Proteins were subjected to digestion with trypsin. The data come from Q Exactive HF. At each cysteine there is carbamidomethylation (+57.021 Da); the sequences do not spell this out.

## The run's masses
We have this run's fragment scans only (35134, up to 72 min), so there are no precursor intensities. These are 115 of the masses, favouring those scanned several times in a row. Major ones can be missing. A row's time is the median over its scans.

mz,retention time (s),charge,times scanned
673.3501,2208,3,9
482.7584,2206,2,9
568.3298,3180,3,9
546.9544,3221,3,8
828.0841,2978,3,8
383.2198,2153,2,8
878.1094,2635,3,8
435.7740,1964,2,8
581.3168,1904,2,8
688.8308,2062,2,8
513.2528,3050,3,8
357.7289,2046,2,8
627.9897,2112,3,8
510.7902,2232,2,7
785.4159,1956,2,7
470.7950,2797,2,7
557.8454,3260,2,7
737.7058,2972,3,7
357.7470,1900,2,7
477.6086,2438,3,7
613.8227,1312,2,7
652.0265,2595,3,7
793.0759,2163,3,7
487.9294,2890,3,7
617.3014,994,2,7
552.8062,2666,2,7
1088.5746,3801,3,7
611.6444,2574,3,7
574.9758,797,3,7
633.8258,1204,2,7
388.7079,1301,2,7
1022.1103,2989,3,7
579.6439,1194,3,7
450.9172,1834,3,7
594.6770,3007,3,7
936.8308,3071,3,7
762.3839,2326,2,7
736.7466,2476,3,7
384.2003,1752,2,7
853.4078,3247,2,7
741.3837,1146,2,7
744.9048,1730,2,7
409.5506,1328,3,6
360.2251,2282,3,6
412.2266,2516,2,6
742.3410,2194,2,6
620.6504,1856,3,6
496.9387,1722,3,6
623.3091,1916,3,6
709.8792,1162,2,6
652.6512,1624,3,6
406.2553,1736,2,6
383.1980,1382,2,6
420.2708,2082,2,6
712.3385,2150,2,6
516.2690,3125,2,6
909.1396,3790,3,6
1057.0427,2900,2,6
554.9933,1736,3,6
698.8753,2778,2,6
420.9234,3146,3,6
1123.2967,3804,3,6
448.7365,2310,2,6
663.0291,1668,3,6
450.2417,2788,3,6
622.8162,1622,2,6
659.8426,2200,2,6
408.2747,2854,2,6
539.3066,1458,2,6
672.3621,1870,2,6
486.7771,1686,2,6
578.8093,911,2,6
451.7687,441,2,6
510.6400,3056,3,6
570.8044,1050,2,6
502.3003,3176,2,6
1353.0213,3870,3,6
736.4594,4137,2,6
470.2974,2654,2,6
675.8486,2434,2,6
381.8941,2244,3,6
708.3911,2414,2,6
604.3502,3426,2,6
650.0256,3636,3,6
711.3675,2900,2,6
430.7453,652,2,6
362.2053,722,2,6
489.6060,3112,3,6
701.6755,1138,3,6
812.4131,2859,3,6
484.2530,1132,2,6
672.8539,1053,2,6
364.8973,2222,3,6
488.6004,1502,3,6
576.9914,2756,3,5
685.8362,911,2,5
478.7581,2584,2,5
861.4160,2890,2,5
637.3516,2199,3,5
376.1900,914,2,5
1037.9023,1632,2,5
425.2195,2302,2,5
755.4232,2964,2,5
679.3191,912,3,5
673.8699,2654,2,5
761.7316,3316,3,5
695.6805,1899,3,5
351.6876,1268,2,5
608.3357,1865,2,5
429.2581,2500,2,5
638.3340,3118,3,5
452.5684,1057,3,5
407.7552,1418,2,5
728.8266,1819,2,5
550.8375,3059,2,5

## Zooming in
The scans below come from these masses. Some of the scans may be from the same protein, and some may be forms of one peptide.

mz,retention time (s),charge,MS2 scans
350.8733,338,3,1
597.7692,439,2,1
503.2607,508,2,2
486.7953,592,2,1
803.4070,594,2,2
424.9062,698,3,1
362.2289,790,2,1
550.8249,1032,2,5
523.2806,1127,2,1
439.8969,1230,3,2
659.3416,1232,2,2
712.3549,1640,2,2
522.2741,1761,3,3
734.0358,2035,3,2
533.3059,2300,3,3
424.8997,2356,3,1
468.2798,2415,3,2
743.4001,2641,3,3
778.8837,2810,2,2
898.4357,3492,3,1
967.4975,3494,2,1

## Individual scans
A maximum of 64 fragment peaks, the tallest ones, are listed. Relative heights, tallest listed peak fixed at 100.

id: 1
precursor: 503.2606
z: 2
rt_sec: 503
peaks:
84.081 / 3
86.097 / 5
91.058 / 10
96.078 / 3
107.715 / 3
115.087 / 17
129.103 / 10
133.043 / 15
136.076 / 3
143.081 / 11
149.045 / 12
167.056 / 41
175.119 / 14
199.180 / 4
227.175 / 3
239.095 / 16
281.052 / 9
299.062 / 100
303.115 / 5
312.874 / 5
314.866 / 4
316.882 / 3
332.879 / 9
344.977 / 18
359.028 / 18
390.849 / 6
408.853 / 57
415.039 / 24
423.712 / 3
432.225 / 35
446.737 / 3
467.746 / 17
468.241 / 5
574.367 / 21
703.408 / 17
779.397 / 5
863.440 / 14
Explained peaks:
ion	m/z
imm. K-NH3	84.081
imm. L/I	86.097
a2+	115.087
imm. C(cam)	133.043
b2+	143.081
y1+	175.119
b3+	303.115
y7-NH3++	423.712
y7++	432.225
y8++	467.746
y5+	574.367
y6+	703.408
y7+	863.440
Ranked matches:
1. AACEASLKR (prob. 0.99)

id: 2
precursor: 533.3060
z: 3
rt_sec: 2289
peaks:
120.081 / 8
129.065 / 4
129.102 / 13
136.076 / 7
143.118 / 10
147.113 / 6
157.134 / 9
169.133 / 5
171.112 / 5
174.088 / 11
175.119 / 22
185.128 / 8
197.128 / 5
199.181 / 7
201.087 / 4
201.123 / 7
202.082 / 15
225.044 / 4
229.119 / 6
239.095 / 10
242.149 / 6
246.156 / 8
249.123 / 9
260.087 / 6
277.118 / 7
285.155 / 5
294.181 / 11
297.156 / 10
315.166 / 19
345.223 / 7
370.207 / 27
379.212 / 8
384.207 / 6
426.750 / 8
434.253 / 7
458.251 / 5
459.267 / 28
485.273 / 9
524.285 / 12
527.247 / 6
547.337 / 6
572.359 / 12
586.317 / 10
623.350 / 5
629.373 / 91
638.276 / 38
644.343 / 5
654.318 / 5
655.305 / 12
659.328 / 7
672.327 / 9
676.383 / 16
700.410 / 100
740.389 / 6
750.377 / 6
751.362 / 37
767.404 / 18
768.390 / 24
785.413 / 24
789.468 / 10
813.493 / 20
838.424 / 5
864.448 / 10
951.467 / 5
Explained peaks: none made
Ranked matches: unidentified

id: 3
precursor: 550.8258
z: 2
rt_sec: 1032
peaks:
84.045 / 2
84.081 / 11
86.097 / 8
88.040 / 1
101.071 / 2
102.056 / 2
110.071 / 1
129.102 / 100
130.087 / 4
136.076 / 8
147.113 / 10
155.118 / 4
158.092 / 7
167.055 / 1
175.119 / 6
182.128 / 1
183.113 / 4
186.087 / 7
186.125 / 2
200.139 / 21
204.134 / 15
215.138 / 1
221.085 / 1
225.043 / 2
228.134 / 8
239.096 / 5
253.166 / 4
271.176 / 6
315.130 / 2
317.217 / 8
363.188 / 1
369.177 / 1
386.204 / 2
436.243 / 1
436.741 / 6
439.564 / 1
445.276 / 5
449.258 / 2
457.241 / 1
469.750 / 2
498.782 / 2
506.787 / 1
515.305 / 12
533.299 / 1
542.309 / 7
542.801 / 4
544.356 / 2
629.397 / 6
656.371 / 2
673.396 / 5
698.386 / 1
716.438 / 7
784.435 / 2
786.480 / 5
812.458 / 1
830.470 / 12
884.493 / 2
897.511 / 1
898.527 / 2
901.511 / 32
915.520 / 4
Explained peaks:
ion	m/z
imm. Q-NH3	84.045
imm. K-NH3	84.081
imm. L/I	86.097
imm. Q	101.071
y1-H2O+	129.102
y1-NH3+	130.087
y1+	147.113
AN-CO internal	158.092
b2-H2O+	182.128
b2-NH3+	183.113
AN internal	186.087
y2-H2O+	186.125
b2+	200.139
y2+	204.134
b3-H2O+	253.166
b3+	271.176
y3+	317.217
ANSL internal	386.204
y4+	445.276
b9++	449.258
y10-NH3++	506.787
y10++	515.305
precursor-NH3++	542.309
y6+	629.397
b7+	656.371
b8+	784.435
y8-H2O+	812.458
y8+	830.470
b9+	897.511
y9+	901.511
Ranked matches:
1. AKANSLAQLGK (prob. 0.99)

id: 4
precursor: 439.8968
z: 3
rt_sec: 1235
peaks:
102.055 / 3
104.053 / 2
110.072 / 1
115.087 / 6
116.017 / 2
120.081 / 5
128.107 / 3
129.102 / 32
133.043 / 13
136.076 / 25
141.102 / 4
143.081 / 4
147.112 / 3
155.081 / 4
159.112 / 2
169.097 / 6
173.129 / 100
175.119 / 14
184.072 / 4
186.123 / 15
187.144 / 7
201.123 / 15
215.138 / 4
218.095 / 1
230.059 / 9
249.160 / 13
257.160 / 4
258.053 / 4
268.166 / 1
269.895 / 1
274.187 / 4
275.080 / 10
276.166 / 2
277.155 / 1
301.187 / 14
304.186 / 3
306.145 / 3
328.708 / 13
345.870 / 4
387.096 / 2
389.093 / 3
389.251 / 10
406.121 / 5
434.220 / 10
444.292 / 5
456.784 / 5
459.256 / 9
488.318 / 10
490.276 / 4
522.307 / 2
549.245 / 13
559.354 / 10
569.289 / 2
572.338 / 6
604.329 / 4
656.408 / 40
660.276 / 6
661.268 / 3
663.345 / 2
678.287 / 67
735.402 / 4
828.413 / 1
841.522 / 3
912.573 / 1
Explained peaks:
ion	m/z
imm. M	104.053
a1+	133.043
y1+	175.119
y3-H2O++	186.123
AGK internal	257.160
b2-NH3+	258.053
PAV internal	268.166
b2+	275.080
y2+	276.166
y6++	328.708
b3-NH3+	389.093
y3+	389.251
b3+	406.121
precursor-NH3+++	434.220
y9++	456.784
y4+	488.318
y10++	522.307
y5+	559.354
y6+	656.408
y8+	841.522
Ranked matches:
1. CNMAGKPAVLTR (prob. 0.99)

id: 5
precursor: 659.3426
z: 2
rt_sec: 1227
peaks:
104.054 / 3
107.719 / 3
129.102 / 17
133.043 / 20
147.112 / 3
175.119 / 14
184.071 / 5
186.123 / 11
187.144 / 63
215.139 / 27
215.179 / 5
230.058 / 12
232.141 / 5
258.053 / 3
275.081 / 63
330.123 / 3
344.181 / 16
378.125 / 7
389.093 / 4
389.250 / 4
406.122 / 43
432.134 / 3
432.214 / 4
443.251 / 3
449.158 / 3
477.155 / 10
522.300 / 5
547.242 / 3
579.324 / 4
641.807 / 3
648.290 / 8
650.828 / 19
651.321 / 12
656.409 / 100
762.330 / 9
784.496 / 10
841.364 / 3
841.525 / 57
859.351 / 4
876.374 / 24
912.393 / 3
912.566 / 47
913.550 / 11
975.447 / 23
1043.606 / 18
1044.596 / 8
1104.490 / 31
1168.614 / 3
The same neutral mass as scan 4, at another charge and at about the same time. The peaks in common include scan 4's b2+, b3+, y1+, y3+, y6+, y8+ and y10++.
Explained peaks:
ion	m/z
imm. M	104.054
a1+	133.043
y1+	175.119
GK internal	186.123
b2-NH3+	258.053
b2+	275.081
a3+	378.125
b3-NH3+	389.093
y3+	389.250
b3+	406.122
b4+	477.155
y10++	522.300
y11++	579.324
precursor-NH3++	650.828
y6+	656.409
y7+	784.496
y8+	841.525
b9-NH3+	912.393
y9+	912.566
y10+	1043.606
Ranked matches:
1. CNMAGKPAVLTR (prob. 0.99)
Another precursor seems to contribute: TIEVNNTDAEGR, 2+, precursor 659.81. Ions: b2+ 215.139, y2+ 232.141, b3+ 344.181, b4+ 443.251, y6+ 648.290, y8+ 876.374, y9+ 975.447, y10+ 1104.490

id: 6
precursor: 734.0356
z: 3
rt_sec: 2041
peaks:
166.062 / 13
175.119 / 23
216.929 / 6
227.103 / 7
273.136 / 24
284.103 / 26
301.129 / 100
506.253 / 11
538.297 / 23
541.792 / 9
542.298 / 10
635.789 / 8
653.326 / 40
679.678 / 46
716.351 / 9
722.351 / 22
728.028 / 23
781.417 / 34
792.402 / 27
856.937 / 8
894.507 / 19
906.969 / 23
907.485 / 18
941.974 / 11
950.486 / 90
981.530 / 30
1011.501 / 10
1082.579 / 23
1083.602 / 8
Explained peaks:
ion	m/z
y1+	175.119
a2+	273.136
b2+	301.129
y4+	538.297
y9++	541.792
y9++ M+1	542.298
y5+	653.326
y18+++	679.678
precursor-H2O+++	728.028
y6+	781.417
y14++	792.402
y7+	894.507
y16++	906.969
y17-NH3++	941.974
y17++	950.486
y8+	981.530
y9+	1082.579
Ranked matches:
1. YHSTKSGDELTSLKDYVTR (prob. 0.99)

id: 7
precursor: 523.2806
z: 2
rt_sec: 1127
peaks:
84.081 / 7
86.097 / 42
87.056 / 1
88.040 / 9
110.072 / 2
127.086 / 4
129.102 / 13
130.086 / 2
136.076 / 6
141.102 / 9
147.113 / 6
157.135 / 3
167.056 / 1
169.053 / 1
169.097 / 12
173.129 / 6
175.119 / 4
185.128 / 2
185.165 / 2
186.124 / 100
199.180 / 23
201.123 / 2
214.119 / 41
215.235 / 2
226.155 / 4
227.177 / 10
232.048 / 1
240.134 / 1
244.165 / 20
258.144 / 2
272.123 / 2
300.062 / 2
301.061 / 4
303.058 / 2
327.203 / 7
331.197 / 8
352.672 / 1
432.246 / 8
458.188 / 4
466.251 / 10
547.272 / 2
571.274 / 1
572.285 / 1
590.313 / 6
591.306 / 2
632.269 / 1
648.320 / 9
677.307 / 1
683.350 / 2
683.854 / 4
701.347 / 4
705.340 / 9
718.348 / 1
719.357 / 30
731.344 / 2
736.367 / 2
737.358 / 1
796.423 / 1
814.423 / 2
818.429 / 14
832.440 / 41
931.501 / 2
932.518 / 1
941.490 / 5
Explained peaks:
ion	m/z
imm. L/I	86.097
a1+	87.056
y1+	175.119
a2+	186.124
b2+	214.119
b3+	327.203
y7++	466.251
y4+	590.313
y5-H2O+	701.347
y5+	719.357
y6-H2O+	814.423
y6+	832.440
y7+	931.501
Ranked matches:
1. NVLEQMRR (prob. 0.40)

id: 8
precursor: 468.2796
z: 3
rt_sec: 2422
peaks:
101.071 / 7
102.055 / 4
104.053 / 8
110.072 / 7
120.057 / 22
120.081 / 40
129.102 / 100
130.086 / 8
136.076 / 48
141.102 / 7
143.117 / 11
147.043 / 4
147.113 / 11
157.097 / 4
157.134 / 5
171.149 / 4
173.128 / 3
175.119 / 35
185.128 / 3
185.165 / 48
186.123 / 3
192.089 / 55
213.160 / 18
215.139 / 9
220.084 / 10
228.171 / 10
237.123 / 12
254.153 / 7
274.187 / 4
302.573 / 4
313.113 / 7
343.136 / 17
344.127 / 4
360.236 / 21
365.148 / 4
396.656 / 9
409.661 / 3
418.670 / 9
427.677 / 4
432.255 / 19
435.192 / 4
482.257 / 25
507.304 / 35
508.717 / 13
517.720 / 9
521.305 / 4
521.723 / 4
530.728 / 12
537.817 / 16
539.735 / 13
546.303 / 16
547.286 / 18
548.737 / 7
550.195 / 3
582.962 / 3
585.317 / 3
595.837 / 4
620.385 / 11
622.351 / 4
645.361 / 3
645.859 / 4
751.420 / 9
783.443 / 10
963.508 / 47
Explained peaks:
ion	m/z
imm. M	104.053
imm. F	120.081
y1+	175.119
a2+	185.165
b2+	213.160
y4++	254.153
PDM internal	344.127
y3+	360.236
y8++	482.257
y4+	507.304
y9++	546.303
y10++	595.837
y5+	620.385
y6+	751.420
b7+	783.443
y8+	963.508
Ranked matches:
1. LVVKPDMLFGKR (prob. 0.99)

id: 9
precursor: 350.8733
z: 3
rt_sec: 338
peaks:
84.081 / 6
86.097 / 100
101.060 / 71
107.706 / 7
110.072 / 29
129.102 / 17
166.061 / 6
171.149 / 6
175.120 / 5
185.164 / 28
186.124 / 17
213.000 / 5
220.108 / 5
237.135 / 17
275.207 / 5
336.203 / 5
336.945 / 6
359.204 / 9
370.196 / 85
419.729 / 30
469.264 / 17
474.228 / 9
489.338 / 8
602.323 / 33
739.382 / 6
Explained peaks:
ion	m/z
imm. K-NH3	84.081
imm. L/I	86.097
imm. H	110.072
y1+	175.120
a2+	185.164
VH internal	237.135
VVH internal	336.203
y3+	359.204
y6++	370.196
y7++	419.729
y8++	469.264
y4+	474.228
y5+	602.323
y6+	739.382
Ranked matches:
1. IVVHKDSPR (prob. 0.99)

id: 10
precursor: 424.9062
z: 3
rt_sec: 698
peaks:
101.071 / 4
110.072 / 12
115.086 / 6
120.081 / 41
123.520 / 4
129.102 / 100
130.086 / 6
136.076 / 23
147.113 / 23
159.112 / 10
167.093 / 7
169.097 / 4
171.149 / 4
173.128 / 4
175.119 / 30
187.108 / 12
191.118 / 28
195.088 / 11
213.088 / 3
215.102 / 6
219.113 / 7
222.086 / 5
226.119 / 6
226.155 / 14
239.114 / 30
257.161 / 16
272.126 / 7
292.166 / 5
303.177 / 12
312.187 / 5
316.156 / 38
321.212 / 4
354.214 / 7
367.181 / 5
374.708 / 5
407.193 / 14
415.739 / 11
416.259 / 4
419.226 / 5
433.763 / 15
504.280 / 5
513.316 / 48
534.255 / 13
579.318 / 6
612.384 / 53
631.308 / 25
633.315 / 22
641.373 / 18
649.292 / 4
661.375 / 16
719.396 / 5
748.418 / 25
Explained peaks:
ion	m/z
imm. Q	101.071
imm. Y	136.076
y1+	175.119
y5++	257.161
b2+	292.166
y3+	303.177
PKQ internal	354.214
b3+	407.193
y4+	416.259
y8++	433.763
y5+	513.316
y6+	641.373
Ranked matches:
1. YKDPKQPLGAR (prob. 0.95)

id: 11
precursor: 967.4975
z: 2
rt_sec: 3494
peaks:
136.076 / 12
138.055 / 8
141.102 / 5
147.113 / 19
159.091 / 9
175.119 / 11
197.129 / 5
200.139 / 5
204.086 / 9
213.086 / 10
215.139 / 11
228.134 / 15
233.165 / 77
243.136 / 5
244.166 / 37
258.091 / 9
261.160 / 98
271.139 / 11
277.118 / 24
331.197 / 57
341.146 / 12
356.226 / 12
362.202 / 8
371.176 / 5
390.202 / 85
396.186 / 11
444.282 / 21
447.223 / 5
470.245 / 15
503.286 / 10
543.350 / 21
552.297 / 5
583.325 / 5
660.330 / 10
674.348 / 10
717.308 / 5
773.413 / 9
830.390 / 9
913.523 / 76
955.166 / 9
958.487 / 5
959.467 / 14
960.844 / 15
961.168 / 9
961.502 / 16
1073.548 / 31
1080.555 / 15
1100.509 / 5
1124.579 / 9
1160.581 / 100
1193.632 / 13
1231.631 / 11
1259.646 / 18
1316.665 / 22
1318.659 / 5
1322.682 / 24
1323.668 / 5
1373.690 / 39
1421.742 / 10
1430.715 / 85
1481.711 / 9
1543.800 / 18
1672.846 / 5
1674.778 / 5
Explained peaks:
ion	m/z
y1+	147.113
EL-CO internal	215.139
LGG internal	228.134
a2+	233.165
EL internal	243.136
y2+	244.166
CP internal	258.091
b2+	261.160
GGGV internal	271.139
FE internal	277.118
y3+	331.197
PCL internal	371.176
b3+	390.202
y4+	444.282
FELG internal	447.223
PCLV internal	470.245
b4+	503.286
y5+	543.350
PCLVI internal	583.325
b7+	674.348
b8+	773.413
y8+	913.523
precursor-NH3++	958.487
y9+	1073.548
y10+	1160.581
y11+	1259.646
y12+	1316.665
y13+	1373.690
y14+	1430.715
y15+	1543.800
y16+	1672.846
Ranked matches:
1. LFELGGGVSCPCLVISPK at M+1 (prob. 0.99)

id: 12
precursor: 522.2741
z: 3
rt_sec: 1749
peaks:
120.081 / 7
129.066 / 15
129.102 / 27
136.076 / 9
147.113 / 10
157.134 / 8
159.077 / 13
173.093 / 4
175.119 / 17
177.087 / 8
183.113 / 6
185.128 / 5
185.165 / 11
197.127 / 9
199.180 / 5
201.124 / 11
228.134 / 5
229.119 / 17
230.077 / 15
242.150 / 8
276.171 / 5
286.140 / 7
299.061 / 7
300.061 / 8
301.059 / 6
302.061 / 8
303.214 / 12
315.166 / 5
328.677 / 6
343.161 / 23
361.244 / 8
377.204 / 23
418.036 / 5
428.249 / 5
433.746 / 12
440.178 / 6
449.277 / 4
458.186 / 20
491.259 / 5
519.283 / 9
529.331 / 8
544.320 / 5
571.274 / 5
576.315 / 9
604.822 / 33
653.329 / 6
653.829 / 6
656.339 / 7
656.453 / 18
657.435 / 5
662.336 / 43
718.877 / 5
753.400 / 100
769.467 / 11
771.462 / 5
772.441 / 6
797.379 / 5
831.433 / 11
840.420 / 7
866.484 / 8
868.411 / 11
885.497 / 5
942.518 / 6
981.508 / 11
Explained peaks: none made
Ranked matches: not identified

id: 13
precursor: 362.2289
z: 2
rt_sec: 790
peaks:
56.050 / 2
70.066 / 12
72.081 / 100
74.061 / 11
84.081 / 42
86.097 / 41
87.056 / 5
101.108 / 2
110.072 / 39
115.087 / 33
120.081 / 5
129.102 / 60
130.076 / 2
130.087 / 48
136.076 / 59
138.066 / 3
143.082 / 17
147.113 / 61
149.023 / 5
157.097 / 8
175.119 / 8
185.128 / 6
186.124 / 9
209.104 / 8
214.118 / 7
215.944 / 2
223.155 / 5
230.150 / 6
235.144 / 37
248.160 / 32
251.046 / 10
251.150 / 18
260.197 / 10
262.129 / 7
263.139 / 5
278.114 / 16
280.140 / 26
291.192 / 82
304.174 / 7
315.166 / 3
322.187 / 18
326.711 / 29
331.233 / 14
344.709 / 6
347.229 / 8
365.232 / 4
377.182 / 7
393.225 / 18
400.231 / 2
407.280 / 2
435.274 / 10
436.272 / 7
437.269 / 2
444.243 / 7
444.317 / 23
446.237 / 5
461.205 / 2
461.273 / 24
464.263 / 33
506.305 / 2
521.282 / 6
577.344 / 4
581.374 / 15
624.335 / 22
Explained peaks:
ion	m/z
imm. K-NH3	84.081
imm. L/I	86.097
imm. K	101.108
imm. H	110.072
a2+	115.087
y1-H2O+	129.102
y1-NH3+	130.087
b2+	143.082
y1+	147.113
LA internal	185.128
AH internal	209.104
HL-CO internal	223.155
HL internal	251.150
y2+	260.197
b3-H2O+	262.129
b3+	280.140
y5++	291.192
AHL internal	322.187
y6++	326.711
y3+	331.233
a4+	365.232
b4+	393.225
HLAL internal	435.274
y4+	444.317
b5+	464.263
b6+	577.344
y5+	581.374
Ranked matches:
1. AAHLALK (prob. 0.99)

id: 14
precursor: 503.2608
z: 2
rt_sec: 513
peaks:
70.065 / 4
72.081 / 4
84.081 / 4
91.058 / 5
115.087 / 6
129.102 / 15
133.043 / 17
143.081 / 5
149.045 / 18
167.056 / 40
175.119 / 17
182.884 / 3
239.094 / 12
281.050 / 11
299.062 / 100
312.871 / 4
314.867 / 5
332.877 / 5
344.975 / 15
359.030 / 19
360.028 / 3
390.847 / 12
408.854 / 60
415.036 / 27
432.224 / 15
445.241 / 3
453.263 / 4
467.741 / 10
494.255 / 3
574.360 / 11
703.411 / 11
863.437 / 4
The same precursor as scan 1 and at about the same time. The peaks in common include scan 1's b2+, y1+, y5+, y6+, y7+, y7++ and y8++.
Explained peaks:
ion	m/z
imm. K-NH3	84.081
a2+	115.087
imm. C(cam)	133.043
b2+	143.081
y1+	175.119
y7++	432.224
y8++	467.741
precursor-H2O++	494.255
y5+	574.360
y6+	703.411
y7+	863.437
Ranked matches:
1. AACEASLKR (prob. 0.99)

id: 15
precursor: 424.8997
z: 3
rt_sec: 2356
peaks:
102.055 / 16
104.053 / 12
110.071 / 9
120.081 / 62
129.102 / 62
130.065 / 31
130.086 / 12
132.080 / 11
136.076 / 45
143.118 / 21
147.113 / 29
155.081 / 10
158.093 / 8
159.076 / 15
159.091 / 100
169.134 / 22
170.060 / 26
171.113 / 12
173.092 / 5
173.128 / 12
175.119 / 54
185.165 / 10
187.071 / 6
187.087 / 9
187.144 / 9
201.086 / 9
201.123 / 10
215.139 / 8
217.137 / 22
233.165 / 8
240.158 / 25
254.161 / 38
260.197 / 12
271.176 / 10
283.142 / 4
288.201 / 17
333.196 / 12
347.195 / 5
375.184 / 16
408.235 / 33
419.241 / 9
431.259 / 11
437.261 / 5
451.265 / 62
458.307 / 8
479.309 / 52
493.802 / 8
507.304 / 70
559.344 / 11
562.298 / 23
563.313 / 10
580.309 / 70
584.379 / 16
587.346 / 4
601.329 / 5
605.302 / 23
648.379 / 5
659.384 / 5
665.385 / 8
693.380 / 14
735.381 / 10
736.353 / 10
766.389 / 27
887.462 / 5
Explained peaks:
ion	m/z
imm. E	102.055
imm. Y	136.076
PG internal	155.081
y1-NH3+	158.093
imm. W	159.091
y1+	175.119
b2+	254.161
y2-NH3+	271.176
y2+	288.201
b6++	347.195
y5-NH3++	375.184
b4+	408.235
y3+	451.265
a5+	479.309
b5+	507.304
y4-H2O+	562.298
y4+	580.309
a6+	665.385
b6+	693.380
y5+	766.389
Ranked matches:
1. PRPGVWEYIR (prob. 0.85)
2. PRPGVWEYLR (prob. 0.15)

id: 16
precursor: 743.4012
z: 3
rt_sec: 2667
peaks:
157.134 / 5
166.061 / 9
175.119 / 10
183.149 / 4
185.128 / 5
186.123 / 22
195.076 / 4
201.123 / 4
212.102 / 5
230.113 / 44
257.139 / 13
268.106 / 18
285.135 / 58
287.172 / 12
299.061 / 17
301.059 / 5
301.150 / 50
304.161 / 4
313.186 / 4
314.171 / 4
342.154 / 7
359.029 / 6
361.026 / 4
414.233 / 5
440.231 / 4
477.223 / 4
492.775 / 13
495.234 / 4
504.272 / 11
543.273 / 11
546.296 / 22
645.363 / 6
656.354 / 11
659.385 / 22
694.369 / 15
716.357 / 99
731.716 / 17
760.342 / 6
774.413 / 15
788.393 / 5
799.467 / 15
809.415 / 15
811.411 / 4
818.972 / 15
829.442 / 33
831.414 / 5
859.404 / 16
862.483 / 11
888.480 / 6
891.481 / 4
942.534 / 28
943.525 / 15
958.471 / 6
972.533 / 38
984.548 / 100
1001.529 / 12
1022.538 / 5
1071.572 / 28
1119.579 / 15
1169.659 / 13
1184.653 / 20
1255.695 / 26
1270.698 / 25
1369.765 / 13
Explained peaks:
ion	m/z
y1+	175.119
a2+	257.139
b2+	285.135
TGK internal	287.172
b3+	342.154
y10++	492.775
y6+	546.296
y7+	659.385
y21+++	694.369
b7+	760.342
y8+	774.413
y17++	818.972
a8+	831.414
b8+	859.404
y18++	862.483
b9+	958.471
y20++	972.533
y10+	984.548
y12+	1169.659
y13+	1270.698
y14+	1369.765
Ranked matches:
1. FHGYSPAVVTGKPIDLGGSLGR (prob. 0.99)

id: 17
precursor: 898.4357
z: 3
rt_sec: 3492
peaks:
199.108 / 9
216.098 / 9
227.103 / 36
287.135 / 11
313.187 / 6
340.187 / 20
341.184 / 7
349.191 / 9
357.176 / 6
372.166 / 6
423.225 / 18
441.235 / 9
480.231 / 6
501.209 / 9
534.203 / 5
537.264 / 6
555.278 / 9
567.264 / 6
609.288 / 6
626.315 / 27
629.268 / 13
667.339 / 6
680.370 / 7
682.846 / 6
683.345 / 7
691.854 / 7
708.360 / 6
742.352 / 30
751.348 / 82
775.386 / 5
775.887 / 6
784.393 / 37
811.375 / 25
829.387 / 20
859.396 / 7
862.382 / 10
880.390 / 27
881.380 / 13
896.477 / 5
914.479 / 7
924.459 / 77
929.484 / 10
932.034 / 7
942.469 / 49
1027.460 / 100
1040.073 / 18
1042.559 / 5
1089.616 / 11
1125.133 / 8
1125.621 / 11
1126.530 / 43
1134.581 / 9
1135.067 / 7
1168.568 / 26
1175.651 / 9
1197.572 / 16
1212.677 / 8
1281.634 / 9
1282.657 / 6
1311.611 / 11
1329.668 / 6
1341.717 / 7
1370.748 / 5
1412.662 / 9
Explained peaks: none made
Ranked matches: unassigned

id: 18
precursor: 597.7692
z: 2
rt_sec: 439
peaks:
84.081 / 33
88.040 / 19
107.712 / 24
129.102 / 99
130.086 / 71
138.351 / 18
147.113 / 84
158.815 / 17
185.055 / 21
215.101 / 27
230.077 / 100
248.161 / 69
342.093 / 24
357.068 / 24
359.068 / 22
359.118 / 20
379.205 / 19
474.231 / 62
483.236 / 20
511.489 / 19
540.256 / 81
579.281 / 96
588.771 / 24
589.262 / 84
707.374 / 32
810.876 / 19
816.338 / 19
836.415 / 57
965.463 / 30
Explained peaks:
ion	m/z
imm. K-NH3	84.081
a1+	88.040
y1-H2O+	129.102
y1-NH3+	130.086
y1+	147.113
b2+	230.077
y2+	248.161
b3-NH3+	342.093
b3+	359.118
y3+	379.205
y8-H2O++	474.231
y8++	483.236
y9++	540.256
y5+	579.281
precursor-NH3++	589.262
y6+	707.374
b7+	816.338
y7+	836.415
y8+	965.463
Ranked matches:
1. DNEEKAEMTK (prob. 0.99)

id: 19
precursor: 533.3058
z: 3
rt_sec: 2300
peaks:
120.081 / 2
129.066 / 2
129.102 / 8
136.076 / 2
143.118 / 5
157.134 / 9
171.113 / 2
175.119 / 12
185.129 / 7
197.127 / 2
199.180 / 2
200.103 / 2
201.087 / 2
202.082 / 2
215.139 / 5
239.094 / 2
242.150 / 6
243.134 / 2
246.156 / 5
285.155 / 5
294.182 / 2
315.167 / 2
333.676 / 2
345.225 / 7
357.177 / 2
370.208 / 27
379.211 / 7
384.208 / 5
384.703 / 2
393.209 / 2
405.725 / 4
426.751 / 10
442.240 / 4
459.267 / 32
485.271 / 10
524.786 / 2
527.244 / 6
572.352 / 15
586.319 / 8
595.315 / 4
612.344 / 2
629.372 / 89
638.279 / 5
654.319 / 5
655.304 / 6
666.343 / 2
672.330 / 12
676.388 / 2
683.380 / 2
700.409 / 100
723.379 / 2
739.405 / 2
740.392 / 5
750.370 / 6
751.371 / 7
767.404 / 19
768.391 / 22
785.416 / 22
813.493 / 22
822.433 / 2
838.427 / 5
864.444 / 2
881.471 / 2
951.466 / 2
Explained peaks: none made
Ranked matches: unassigned

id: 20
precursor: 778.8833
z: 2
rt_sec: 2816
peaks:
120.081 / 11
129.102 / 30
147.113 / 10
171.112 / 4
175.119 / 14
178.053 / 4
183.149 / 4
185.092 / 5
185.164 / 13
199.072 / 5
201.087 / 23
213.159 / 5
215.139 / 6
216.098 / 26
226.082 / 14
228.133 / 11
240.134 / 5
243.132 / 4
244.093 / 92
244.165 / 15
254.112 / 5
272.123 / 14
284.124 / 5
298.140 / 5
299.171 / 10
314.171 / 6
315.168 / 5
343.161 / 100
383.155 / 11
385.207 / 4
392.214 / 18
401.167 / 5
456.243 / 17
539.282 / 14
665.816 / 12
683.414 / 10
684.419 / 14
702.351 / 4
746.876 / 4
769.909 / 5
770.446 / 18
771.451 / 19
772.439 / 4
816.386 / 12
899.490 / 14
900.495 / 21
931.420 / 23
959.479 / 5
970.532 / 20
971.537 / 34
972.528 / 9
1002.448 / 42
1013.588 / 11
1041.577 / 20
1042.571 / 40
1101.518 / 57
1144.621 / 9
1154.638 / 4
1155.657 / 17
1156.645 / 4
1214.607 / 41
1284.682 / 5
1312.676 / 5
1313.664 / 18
Explained peaks:
ion	m/z
imm. F	120.081
y1-H2O+	129.102
y1+	147.113
VA internal	171.112
VI-CO internal	185.164
VI internal	213.159
a2+	216.098
b2-H2O+	226.082
b2+	244.093
a3+	315.168
b3+	343.161
y4+	392.214
b4+	456.243
y5+	539.282
y6+	702.351
y7+	816.386
y8+	931.420
y9+	1002.448
y10+	1101.518
y11+	1214.607
y12+	1313.664
Ranked matches:
1. NEVIVADNYFTGSK (prob. 0.99)
Another precursor seems to contribute: EAAELAAESPQGILR, 2+, precursor 777.91. Ions: y1+ 175.119, b2+ 201.087, b3+ 272.123, b4+ 401.167, y7+ 770.446, y8+ 899.490, y9+ 970.532

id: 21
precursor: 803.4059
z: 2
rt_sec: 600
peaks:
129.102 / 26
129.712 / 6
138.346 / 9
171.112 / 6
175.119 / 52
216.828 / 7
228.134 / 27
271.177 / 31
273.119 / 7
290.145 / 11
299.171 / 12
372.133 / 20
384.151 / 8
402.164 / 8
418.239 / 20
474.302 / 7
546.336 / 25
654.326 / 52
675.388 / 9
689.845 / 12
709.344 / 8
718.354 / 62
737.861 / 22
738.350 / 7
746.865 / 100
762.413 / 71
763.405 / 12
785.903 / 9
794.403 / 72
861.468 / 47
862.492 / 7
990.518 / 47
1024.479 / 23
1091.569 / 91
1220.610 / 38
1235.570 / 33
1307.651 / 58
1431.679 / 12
Explained peaks:
ion	m/z
b2+	171.112
y1+	175.119
b3+	228.134
a4+	271.177
y2-NH3+	273.119
y2+	290.145
b4+	299.171
y3+	418.239
y4+	546.336
y11++	654.326
y5+	675.388
y12++	689.845
y13-H2O++	709.344
y13++	718.354
y14-H2O++	737.861
y14-NH3++	738.350
y14++	746.865
y6+	762.413
precursor-H2O++	794.403
y7+	861.468
y8+	990.518
y9+	1091.569
y10+	1220.610
y11+	1307.651
b14+	1431.679
Ranked matches:
1. IGGASETEVSEKKDR (prob. 0.99)

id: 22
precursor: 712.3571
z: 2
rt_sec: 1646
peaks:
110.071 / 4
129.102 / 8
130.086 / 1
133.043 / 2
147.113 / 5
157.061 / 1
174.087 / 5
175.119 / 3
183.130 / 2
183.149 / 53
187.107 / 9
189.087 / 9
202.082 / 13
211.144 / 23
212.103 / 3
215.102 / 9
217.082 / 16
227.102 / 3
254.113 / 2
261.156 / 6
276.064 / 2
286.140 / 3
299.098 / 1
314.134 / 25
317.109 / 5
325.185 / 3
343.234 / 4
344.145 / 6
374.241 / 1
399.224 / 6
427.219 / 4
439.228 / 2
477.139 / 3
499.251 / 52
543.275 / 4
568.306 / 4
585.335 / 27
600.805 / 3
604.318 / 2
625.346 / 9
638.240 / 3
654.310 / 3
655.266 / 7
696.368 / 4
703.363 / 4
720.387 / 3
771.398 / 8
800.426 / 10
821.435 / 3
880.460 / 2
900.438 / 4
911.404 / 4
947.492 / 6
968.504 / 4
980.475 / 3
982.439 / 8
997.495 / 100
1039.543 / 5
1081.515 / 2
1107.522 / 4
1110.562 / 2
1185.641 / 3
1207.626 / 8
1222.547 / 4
Explained peaks:
ion	m/z
y1-H2O+	129.102
y1-NH3+	130.086
y1+	147.113
PI-CO internal	183.149
a2+	189.087
PI internal	211.144
b2+	217.082
Q[Deamidated]P internal	227.102
a3+	286.140
b3+	314.134
y3+	343.234
a4+	399.224
b4+	427.219
y9++	499.251
y5-H2O+	568.306
y11++	604.318
PAENNE internal	655.266
y8+	900.438
y9-NH3+	980.475
y9+	997.495
y11+	1207.626
Ranked matches:
1. SQ[Deamidated]PIPAENNEPVK (prob. 0.98)

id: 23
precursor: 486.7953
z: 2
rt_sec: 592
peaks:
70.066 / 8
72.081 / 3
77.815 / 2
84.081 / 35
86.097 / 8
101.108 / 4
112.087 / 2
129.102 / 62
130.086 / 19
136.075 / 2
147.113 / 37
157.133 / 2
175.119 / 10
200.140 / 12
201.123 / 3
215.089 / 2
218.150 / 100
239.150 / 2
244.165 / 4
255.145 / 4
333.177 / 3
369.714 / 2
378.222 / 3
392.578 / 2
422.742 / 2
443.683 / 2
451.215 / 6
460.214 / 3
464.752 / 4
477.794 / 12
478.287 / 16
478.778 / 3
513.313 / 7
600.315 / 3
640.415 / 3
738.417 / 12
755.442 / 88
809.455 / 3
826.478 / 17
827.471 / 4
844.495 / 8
Explained peaks:
ion	m/z
imm. K-NH3	84.081
imm. L/I	86.097
a1+	101.108
imm. R-NH3	112.087
y1-H2O+	129.102
y1-NH3+	130.086
y1+	147.113
y2-H2O+	200.140
y2-NH3+	201.123
y2+	218.150
y3+	333.177
b6-NH3++	369.714
b6++	378.222
precursor-H2O++	477.794
precursor-NH3++	478.287
b5+	640.415
b6-NH3+	738.417
b6+	755.442
b7-NH3+	809.455
b7+	826.478
y7+	844.495
Ranked matches:
1. KLRIEDAK (prob. 0.70)

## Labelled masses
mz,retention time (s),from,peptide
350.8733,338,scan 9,IVVHKDSPR
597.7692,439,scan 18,DNEEKAEMTK
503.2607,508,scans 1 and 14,AACEASLKR
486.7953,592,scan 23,KLRIEDAK (uncertain)
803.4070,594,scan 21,IGGASETEVSEKKDR
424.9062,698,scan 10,YKDPKQPLGAR
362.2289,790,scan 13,AAHLALK
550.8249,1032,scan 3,AKANSLAQLGK
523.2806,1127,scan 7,NVLEQMRR (only a guess)
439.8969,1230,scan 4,CNMAGKPAVLTR
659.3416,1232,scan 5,CNMAGKPAVLTR
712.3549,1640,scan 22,SQ[Deamidated]PIPAENNEPVK
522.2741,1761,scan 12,not assigned
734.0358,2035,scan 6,YHSTKSGDELTSLKDYVTR
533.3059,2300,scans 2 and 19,not assigned
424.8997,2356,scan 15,PRPGVWEYIR
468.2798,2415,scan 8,LVVKPDMLFGKR
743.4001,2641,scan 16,FHGYSPAVVTGKPIDLGGSLGR
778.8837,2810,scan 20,NEVIVADNYFTGSK
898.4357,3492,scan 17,not assigned
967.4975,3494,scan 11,LFELGGGVSCPCLVISPK at M+1